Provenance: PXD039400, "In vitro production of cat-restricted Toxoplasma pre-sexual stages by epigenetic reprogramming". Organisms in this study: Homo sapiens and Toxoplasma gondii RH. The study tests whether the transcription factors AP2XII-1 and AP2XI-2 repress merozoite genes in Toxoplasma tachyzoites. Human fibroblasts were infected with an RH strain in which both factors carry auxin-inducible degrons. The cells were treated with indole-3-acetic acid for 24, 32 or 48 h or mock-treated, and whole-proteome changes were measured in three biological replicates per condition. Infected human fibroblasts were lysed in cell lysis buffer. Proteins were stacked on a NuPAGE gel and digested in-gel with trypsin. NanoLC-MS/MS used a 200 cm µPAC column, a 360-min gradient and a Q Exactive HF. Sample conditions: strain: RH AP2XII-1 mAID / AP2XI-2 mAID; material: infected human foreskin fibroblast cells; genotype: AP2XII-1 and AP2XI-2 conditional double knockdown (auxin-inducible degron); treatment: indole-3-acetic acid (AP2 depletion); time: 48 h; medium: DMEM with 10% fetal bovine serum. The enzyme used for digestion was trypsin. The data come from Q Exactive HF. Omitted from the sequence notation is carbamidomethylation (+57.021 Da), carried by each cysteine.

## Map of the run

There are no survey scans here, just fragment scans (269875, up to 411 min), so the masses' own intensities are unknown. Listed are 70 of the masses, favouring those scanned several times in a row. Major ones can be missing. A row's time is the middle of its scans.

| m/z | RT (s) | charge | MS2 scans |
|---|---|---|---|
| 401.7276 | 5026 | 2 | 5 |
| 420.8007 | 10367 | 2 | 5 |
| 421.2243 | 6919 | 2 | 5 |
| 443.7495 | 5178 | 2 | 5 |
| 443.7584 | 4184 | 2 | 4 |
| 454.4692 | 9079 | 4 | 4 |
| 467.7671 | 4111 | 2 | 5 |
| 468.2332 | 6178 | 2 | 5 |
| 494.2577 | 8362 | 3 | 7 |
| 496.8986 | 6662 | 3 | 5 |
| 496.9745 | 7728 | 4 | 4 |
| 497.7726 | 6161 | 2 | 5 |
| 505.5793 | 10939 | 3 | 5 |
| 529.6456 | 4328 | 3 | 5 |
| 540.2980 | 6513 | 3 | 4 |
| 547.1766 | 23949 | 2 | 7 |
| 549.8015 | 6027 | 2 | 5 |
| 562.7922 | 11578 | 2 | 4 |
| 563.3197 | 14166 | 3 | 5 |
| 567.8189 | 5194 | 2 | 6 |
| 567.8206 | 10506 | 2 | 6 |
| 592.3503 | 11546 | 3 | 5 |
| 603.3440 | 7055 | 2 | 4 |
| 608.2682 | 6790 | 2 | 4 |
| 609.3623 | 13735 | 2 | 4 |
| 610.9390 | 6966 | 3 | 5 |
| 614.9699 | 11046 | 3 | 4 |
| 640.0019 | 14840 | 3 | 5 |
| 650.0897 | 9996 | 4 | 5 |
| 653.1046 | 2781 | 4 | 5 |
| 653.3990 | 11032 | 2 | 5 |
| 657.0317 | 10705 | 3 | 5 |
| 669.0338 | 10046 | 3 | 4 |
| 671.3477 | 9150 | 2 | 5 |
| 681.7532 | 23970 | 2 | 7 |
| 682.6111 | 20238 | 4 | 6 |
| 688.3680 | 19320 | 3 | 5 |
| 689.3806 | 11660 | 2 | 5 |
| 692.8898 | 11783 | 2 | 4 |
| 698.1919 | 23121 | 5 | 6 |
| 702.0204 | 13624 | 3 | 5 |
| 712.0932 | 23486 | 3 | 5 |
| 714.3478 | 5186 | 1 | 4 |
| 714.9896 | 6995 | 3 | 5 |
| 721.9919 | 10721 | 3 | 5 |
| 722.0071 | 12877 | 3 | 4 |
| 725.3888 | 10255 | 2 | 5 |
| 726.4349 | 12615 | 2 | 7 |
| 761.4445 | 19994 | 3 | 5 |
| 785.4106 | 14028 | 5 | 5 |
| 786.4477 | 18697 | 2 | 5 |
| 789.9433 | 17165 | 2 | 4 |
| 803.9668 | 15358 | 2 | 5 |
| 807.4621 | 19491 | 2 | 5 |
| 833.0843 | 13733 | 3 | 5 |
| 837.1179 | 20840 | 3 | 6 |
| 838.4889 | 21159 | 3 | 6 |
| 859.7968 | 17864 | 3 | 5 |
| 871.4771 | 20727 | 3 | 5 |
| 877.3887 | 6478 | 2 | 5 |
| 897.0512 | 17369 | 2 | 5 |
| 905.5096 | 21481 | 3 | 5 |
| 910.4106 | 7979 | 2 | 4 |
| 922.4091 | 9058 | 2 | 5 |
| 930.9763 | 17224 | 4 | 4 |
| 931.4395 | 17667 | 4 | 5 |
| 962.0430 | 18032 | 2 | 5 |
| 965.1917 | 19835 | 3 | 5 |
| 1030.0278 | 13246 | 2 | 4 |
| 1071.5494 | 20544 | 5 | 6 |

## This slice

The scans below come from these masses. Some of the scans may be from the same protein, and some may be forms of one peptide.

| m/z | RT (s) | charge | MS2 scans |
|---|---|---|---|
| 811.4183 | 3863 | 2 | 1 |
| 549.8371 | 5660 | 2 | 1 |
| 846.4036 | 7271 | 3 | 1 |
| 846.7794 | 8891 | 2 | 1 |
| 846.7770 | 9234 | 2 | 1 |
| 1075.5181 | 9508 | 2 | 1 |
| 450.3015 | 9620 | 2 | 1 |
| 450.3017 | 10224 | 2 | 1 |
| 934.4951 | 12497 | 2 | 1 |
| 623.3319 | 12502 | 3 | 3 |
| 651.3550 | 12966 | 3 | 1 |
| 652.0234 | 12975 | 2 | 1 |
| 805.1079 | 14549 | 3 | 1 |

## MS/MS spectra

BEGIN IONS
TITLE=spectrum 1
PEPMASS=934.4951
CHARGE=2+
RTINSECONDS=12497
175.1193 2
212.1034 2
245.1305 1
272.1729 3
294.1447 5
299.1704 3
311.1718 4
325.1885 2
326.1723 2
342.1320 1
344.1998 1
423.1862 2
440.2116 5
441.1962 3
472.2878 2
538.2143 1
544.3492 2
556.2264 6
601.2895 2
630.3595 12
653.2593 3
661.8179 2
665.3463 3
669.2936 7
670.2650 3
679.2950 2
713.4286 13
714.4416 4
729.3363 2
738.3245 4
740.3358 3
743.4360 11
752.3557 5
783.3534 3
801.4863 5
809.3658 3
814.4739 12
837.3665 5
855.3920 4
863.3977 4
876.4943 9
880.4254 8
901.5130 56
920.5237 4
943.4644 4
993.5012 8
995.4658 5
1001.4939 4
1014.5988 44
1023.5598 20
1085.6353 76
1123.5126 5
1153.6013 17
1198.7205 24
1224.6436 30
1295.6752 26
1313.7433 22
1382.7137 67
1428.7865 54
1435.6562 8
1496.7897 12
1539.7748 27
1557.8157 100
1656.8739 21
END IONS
Best hit: NPVEDDLALSALGTSLPR
Reliability: confident
Ions assigned:
175.1193,y(1)
212.1034,b(2)
272.1729,y(2)
294.1447,b(3)-NH3
311.1718,b(3)
326.1723,internal-PVE
423.1862,b(4)-NH3
440.2116,b(4)
441.1962,internal-PVED
472.2878,y(4)
538.2143,b(5)-NH3
556.2264,internal-PVEDD
630.3595,y(6)
670.2650,b(6)
743.4360,y(7)
783.3534,b(7)
814.4739,y(8)
837.3665,b(8)-NH3
901.5130,y(9)
1014.5988,y(10)
1085.6353,y(11)
1198.7205,y(12)
1313.7433,y(13)
1428.7865,y(14)
1557.8157,y(15)
1656.8739,y(16)

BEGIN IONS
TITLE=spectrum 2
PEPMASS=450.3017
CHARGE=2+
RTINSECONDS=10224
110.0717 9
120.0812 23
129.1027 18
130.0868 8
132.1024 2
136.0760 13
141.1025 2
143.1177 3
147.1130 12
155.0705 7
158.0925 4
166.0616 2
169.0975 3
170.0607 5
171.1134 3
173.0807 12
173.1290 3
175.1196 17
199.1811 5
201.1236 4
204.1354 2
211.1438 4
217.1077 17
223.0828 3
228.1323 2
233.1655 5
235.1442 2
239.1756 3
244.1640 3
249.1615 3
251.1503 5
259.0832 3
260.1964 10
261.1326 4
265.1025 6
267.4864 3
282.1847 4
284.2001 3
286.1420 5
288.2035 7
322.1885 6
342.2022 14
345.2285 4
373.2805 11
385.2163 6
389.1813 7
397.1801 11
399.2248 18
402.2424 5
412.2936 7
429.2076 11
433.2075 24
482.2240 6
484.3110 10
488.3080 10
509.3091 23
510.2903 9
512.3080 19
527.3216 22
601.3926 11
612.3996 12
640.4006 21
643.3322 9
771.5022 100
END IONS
Best hit: KGLLDLLK
Reliability: confident
Ions assigned:
129.1027,y(1)-H2O
130.0868,y(1)-NH3
143.1177,internal-GL-CO
147.1130,y(1)
169.0975,b(2)-NH3
171.1134,internal-GL
260.1964,y(2)
282.1847,b(3)-NH3
342.2022,internal-LLD
373.2805,y(3)
399.2248,internal-GLLD
412.2936,b(4)
488.3080,y(4)
509.3091,b(5)-H2O
510.2903,b(5)-NH3
527.3216,b(5)
601.3926,y(5)
640.4006,b(6)
771.5022,y(7)

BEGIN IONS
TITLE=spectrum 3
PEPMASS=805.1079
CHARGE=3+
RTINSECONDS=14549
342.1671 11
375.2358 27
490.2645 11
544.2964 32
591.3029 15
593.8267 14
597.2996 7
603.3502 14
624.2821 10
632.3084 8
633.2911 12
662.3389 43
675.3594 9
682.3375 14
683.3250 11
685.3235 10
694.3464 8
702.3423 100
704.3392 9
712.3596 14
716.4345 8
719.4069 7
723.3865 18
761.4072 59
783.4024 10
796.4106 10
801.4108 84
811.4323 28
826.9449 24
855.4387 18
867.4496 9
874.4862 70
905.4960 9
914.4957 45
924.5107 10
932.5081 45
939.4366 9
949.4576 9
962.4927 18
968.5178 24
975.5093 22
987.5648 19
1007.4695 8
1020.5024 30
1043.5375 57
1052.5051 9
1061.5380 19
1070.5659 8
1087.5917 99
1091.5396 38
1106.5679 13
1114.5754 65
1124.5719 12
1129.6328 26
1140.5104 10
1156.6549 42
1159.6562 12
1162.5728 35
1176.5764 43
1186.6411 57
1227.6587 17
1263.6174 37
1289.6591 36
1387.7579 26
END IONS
Best hit: YLVKPAQATDVLAEIVPDDIRS
Reliability: probable
Ions assigned:
375.2358,y(3)
490.2645,y(4)
544.2964,b(10)^2+
593.8267,b(11)^2+
597.2996,internal-PDDIR
702.3423,y(6)
783.4024,y(7)-H2O
801.4108,y(7)
914.4957,y(8)
1043.5375,y(9)
1114.5754,y(10)
1186.6411,b(11)
1227.6587,y(11)
Further peaks fit a co-eluting peptide: NSADTASLHQDLATLLVAEDSIK (3+), giving y(5) 591.3029, y(6) 662.3389, y(7) 761.4072, y(8) 874.4862, y(11) 1159.6562

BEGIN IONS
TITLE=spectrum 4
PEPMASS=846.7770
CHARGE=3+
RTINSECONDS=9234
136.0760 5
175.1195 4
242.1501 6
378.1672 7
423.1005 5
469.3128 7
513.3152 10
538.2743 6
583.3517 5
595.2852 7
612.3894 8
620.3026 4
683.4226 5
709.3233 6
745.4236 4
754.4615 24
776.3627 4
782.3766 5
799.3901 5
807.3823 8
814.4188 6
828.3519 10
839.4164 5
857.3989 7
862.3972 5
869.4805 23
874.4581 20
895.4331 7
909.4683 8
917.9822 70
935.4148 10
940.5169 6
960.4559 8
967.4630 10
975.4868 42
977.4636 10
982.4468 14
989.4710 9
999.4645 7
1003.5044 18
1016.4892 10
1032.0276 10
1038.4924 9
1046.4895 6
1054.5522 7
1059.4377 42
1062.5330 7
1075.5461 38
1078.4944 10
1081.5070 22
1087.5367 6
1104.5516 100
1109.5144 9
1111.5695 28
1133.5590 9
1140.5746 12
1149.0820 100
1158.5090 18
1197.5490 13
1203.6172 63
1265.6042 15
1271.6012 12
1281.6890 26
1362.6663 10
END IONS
Best hit: LQFSLN[Deamidated]GRPAGDAVGNADAAVGPALR
Reliability: confident
Ions assigned:
175.1195,y(1)
242.1501,b(2)
513.3152,y(5)
612.3894,y(6)
620.3026,b(12)-H2O^2+
683.4226,y(7)
754.4615,y(8)
869.4805,y(9)
909.4683,y(20)-NH3^2+
917.9822,y(20)^2+
940.5169,y(10)
975.4868,y(21)^2+
1032.0276,y(22)^2+
1054.5522,y(11)
1075.5461,y(23)^2+
1111.5695,y(12)
1140.5746,y(24)-NH3^2+
1149.0820,y(24)^2+
1281.6890,y(14)

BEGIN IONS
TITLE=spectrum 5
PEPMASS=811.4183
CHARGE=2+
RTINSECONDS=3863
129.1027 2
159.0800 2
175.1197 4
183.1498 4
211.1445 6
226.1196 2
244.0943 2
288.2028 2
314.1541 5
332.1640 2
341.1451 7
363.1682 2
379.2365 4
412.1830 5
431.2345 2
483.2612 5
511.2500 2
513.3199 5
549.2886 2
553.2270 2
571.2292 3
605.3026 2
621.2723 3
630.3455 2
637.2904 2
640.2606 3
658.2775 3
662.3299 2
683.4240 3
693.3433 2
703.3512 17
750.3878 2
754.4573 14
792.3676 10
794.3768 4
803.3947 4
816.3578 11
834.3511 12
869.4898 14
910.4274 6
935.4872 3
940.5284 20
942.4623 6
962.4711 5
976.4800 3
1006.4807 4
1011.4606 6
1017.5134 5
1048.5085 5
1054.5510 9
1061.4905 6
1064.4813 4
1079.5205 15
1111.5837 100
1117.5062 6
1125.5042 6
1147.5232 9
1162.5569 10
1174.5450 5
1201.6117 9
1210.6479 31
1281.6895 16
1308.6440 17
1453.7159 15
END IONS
Relative to scan 4, the neutral mass is about 916.49 Da lighter. The peaks in common include scan 4's y(5), y(7), y(8), y(9), y(10), y(11), y(12) and y(14).
Best hit: PAGDAVGNADAAVGPALR
Reliability: confident
Ions assigned:
175.1197,y(1)
226.1196,b(3)
244.0943,internal-AGD
288.2028,y(2)
341.1451,b(4)
412.1830,b(5)
511.2500,b(6)
513.3199,y(5)
683.4240,y(7)
754.4573,y(8)
869.4898,y(9)
940.5284,y(10)
1054.5510,y(11)
1111.5837,y(12)
1210.6479,y(13)
1281.6895,y(14)
1453.7159,y(16)

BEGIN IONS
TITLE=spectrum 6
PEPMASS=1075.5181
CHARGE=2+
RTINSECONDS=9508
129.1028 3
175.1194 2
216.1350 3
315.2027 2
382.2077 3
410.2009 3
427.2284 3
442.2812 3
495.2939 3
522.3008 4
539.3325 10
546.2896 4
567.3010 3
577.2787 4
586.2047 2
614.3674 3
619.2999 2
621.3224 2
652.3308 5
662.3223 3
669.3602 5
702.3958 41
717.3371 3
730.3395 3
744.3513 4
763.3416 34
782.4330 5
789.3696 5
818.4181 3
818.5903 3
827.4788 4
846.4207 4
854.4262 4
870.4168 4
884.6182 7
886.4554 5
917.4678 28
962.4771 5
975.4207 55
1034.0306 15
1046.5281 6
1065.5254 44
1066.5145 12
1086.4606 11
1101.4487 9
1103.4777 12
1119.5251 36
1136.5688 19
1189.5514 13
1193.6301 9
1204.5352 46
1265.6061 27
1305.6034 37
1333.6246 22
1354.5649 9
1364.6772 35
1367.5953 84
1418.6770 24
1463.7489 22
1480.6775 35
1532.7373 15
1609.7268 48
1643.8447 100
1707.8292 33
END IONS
Best hit: GLNAALEIYTQPDGELECR via the M+1 peak
Reliability: confident
Ions assigned:
175.1194,y(1)
410.2009,b(5)-NH3
427.2284,b(5)
522.3008,b(6)-H2O
577.2787,y(4)
652.3308,b(7)-NH3
669.3602,b(7)
763.3416,y(6)
782.4330,b(8)
975.4207,y(8)
1066.5145,precursor-NH3^2+
1086.4606,y(9)-NH3
1103.4777,y(9)
1204.5352,y(10)
1367.5953,y(11)
1480.6775,y(12)
1609.7268,y(13)

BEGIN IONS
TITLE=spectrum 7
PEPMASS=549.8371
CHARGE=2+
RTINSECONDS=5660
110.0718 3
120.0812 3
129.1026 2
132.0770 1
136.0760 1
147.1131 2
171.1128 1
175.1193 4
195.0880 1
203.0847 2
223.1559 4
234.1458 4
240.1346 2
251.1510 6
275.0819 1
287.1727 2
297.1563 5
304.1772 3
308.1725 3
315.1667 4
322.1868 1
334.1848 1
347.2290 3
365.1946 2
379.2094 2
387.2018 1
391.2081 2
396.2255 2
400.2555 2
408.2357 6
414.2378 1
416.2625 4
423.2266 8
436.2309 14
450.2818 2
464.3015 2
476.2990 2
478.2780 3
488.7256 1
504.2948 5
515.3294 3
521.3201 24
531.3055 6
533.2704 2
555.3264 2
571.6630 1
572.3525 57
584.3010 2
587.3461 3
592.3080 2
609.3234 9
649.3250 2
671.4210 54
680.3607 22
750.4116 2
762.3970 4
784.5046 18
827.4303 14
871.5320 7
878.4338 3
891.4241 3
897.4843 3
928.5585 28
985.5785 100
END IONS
Best hit: IGGSLVGVGLAR
Reliability: confident
Ions assigned:
171.1128,b(2)
175.1193,y(1)
287.1727,a(4)
297.1563,b(4)-H2O
315.1667,b(4)
416.2625,y(4)
515.3294,y(5)
555.3264,y(6)-NH3
572.3525,y(6)
671.4210,y(7)
784.5046,y(8)
871.5320,y(9)
928.5585,y(10)
985.5785,y(11)

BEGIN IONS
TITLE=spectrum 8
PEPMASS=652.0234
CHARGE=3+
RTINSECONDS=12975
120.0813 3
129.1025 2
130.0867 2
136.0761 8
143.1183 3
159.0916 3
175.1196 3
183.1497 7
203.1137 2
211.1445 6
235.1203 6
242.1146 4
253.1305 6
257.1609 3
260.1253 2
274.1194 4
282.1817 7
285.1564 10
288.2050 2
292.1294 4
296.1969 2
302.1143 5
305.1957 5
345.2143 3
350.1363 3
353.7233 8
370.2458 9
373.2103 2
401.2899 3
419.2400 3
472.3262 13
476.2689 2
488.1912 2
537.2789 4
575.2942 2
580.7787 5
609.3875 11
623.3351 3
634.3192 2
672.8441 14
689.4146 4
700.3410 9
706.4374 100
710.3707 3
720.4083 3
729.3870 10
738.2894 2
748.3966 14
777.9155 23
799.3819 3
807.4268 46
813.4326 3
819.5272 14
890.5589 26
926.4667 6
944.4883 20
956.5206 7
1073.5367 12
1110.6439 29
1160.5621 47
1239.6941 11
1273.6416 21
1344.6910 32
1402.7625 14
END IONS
Best hit: GGIGIPLALSEHPSFSLEK via the M+2 peak
Reliability: confident
Ions assigned:
120.0813,imm(F)
129.1025,y(1)-H2O
130.0867,y(1)-NH3
257.1609,a(4)
282.1817,internal-PLA
285.1564,b(4)
476.2689,y(4)
580.7787,y(10)^2+
623.3351,y(5)
672.8441,y(12)^2+
710.3707,y(6)
729.3870,y(13)^2+
777.9155,y(14)^2+
807.4268,y(7)
926.4667,y(8)-H2O
944.4883,y(8)
1073.5367,y(9)
1160.5621,y(10)
1273.6416,y(11)
1344.6910,y(12)

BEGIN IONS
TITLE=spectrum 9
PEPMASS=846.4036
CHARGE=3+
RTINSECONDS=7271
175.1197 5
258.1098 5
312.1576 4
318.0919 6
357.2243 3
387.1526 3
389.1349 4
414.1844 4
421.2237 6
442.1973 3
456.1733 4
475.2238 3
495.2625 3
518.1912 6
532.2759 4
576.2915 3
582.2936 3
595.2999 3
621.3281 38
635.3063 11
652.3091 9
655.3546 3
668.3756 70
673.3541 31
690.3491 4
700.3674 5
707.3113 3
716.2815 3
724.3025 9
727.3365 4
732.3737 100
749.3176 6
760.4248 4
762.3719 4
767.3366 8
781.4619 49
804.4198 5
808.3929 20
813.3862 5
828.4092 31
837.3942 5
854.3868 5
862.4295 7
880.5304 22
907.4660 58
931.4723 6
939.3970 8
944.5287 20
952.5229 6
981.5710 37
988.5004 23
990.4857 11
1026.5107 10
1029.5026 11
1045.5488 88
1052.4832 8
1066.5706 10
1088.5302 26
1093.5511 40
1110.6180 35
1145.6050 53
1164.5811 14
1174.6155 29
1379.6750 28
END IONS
Best hit: SDDAESAGVVNLNTAWPHPASAAEK
Reliability: probable
Ions assigned:
318.0919,b(3)
389.1349,b(4)
576.2915,y(6)
673.3541,y(7)
690.3491,y(13)^2+
907.4660,y(9)
931.4723,y(18)^2+
1093.5511,y(10)
1164.5811,y(11)
1379.6750,y(13)

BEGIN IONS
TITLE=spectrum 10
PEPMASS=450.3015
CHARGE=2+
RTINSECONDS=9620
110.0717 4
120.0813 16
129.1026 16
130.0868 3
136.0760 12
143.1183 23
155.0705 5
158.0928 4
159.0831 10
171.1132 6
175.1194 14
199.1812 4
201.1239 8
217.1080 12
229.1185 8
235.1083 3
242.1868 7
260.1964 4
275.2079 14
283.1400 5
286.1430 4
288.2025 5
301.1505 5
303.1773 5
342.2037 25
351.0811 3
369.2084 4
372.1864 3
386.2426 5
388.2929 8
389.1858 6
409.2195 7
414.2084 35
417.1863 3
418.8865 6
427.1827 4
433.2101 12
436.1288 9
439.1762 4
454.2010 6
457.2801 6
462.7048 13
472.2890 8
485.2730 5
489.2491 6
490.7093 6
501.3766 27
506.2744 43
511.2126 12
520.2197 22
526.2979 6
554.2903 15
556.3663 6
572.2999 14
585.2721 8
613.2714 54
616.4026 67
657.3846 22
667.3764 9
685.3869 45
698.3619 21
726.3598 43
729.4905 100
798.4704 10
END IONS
Best hit: GLLDLLKK
Reliability: confident
Ions assigned:
129.1026,y(1)-H2O
130.0868,y(1)-NH3
143.1183,a(2)
171.1132,b(2)
275.2079,y(2)
342.2037,internal-LLD
388.2929,y(3)
501.3766,y(4)
616.4026,y(5)
729.4905,y(6)

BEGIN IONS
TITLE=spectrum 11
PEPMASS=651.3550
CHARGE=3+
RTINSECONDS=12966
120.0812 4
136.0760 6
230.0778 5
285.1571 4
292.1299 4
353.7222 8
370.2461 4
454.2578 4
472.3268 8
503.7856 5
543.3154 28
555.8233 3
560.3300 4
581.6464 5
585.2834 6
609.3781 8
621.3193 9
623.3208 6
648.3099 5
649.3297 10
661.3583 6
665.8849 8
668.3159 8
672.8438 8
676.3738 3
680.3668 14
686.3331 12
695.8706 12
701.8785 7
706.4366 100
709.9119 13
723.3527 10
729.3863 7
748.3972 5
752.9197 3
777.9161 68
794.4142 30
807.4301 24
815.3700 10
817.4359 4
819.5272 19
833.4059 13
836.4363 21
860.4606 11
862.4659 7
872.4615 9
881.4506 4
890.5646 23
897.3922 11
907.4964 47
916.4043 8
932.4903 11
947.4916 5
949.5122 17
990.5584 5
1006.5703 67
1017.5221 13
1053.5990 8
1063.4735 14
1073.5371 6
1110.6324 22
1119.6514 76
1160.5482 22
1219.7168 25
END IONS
Best hit: GGIGIPLALSEHPSFSLEK
Reliability: likely
Ions assigned:
120.0812,imm(F)
285.1571,b(4)
672.8438,y(12)^2+
729.3863,y(13)^2+
777.9161,y(14)^2+
807.4301,y(7)
990.5584,b(11)-H2O
1073.5371,y(9)
1160.5482,y(10)

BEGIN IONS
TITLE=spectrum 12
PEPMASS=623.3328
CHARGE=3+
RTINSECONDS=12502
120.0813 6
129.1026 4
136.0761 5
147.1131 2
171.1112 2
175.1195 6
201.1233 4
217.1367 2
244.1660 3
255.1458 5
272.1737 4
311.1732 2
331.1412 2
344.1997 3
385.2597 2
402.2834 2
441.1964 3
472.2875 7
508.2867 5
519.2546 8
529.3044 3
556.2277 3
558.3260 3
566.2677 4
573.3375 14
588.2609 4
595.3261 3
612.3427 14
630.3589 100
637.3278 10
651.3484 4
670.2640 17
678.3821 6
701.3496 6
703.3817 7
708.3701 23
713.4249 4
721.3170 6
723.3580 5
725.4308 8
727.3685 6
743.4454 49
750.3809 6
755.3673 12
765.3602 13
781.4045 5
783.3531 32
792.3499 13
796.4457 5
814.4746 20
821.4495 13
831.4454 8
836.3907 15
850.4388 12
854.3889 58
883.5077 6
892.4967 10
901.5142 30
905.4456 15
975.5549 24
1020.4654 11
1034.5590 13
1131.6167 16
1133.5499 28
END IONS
The same neutral mass as scan 1, at another charge and at about the same time. Recurring here: scan 1's b(7), y(1), y(2), y(4), y(6), y(7), y(8) and y(9).
Best hit: NPVEDDLALSALGTSLPR
Reliability: confident
Ions assigned:
175.1195,y(1)
201.1233,internal-LS
255.1458,y(2)-NH3
272.1737,y(2)
311.1732,b(3)
385.2597,y(3)
441.1964,internal-PVED
472.2875,y(4)
556.2277,internal-PVEDD
573.3375,y(5)
612.3427,y(6)-H2O
630.3589,y(6)
670.2640,b(6)
725.4308,y(7)-H2O
743.4454,y(7)
783.3531,b(7)
814.4746,y(8)
836.3907,b(8)-H2O
854.3889,b(8)
883.5077,y(9)-H2O
901.5142,y(9)

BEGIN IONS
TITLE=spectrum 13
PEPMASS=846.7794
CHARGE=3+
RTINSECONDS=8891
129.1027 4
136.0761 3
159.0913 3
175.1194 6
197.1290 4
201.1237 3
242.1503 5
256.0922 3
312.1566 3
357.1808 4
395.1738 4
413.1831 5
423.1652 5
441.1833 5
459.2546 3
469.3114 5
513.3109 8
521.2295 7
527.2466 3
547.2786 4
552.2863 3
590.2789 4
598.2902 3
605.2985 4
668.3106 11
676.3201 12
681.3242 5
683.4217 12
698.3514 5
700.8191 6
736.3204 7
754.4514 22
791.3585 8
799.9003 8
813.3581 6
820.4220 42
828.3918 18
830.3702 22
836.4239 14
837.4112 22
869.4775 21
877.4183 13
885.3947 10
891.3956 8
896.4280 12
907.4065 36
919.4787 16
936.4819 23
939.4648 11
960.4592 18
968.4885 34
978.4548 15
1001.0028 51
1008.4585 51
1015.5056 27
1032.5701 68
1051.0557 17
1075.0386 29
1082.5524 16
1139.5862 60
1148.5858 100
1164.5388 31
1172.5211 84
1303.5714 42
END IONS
Best hit: LQFSLNGRPAGDAVGNADAAVGPALR via the M+1 peak
Reliability: possible
Ions assigned:
175.1194,y(1)
242.1503,b(2)
513.3109,y(5)
547.2786,y(12)-H2O^2+
683.4217,y(7)
754.4514,y(8)
869.4775,y(9)
1075.0386,y(23)^2+
1139.5862,y(24)-H2O^2+
1148.5858,y(24)^2+

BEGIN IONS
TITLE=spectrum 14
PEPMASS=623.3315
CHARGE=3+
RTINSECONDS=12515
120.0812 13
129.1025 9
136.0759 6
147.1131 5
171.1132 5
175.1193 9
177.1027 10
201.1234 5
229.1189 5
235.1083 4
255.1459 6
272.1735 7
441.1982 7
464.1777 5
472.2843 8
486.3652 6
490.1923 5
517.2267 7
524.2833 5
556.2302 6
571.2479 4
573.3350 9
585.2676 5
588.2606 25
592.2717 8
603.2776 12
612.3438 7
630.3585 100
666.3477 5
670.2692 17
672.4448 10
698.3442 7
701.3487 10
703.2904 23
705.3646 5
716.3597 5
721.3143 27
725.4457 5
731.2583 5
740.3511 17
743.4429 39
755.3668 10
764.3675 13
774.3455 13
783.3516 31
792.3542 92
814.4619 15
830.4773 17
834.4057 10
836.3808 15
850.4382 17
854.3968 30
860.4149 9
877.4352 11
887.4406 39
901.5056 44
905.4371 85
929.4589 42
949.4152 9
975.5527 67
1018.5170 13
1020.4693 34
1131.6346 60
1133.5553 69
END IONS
The same neutral mass as scan 1, in a different charge state and at about the same time. The peaks in common include that scan's b(6), b(7), y(1), y(2), y(4), y(6), y(7) and y(9).
Best hit: NPVEDDLALSALGTSLPR
Reliability: confident
Ions assigned:
175.1193,y(1)
255.1459,y(2)-NH3
272.1735,y(2)
441.1982,internal-PVED
472.2843,y(4)
556.2302,internal-PVEDD
573.3350,y(5)
612.3438,y(6)-H2O
630.3585,y(6)
670.2692,b(6)
743.4429,y(7)
783.3516,b(7)
836.3808,b(8)-H2O
854.3968,b(8)
901.5056,y(9)

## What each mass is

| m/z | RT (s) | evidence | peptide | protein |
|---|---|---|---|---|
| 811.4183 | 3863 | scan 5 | PAGDAVGNADAAVGPALR | Transmembrane protein (A0A125YZJ7) |
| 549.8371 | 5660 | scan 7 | IGGSLVGVGLAR | Transmembrane protein (A0A125YZJ7) |
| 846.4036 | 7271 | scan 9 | SDDAESAGVVNLNTAWPHPASAAEK | Transmembrane protein (A0A125YZJ7) |
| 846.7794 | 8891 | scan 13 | LQFSLNGRPAGDAVGNADAAVGPALR via the M+1 peak (only a guess) | Transmembrane protein (A0A125YZJ7), if the peptide is right |
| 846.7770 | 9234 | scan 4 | LQFSLN[Deamidated]GRPAGDAVGNADAAVGPALR | Transmembrane protein (A0A125YZJ7) |
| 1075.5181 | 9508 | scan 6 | GLNAALEIYTQPDGELECR via the M+1 peak | Transmembrane protein (A0A125YZJ7) |
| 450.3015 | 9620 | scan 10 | GLLDLLKK | Transmembrane protein (A0A125YZJ7) |
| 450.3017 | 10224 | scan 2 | KGLLDLLK | Transmembrane protein (A0A125YZJ7) |
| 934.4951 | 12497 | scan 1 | NPVEDDLALSALGTSLPR | Transmembrane protein (A0A125YZJ7) |
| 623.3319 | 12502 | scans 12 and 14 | NPVEDDLALSALGTSLPR | Transmembrane protein (A0A125YZJ7) |
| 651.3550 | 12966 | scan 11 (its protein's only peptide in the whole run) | GGIGIPLALSEHPSFSLEK (uncertain) | Uncharacterized protein (B9Q7R1), if the peptide is right (rests on one peptide) |
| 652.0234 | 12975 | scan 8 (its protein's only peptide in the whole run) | GGIGIPLALSEHPSFSLEK via the M+2 peak | Uncharacterized protein (B9Q7R1) (rests on one peptide) |
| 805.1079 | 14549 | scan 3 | YLVKPAQATDVLAEIVPDDIRS | Transmembrane protein (A0A125YZJ7) |

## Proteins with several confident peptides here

- Scans 1, 2, 3, 4, 5, 6, 7, 9, 10, 12 and 14: 9 peptides of Transmembrane protein (TGVEG_316130, A0A125YZJ7, Toxoplasma gondii). These scans cover residues 63-71, 112-148, 369-380, 401-425, 487-512 and 583-604 of its 604 residues. Scan 13 may belong here too.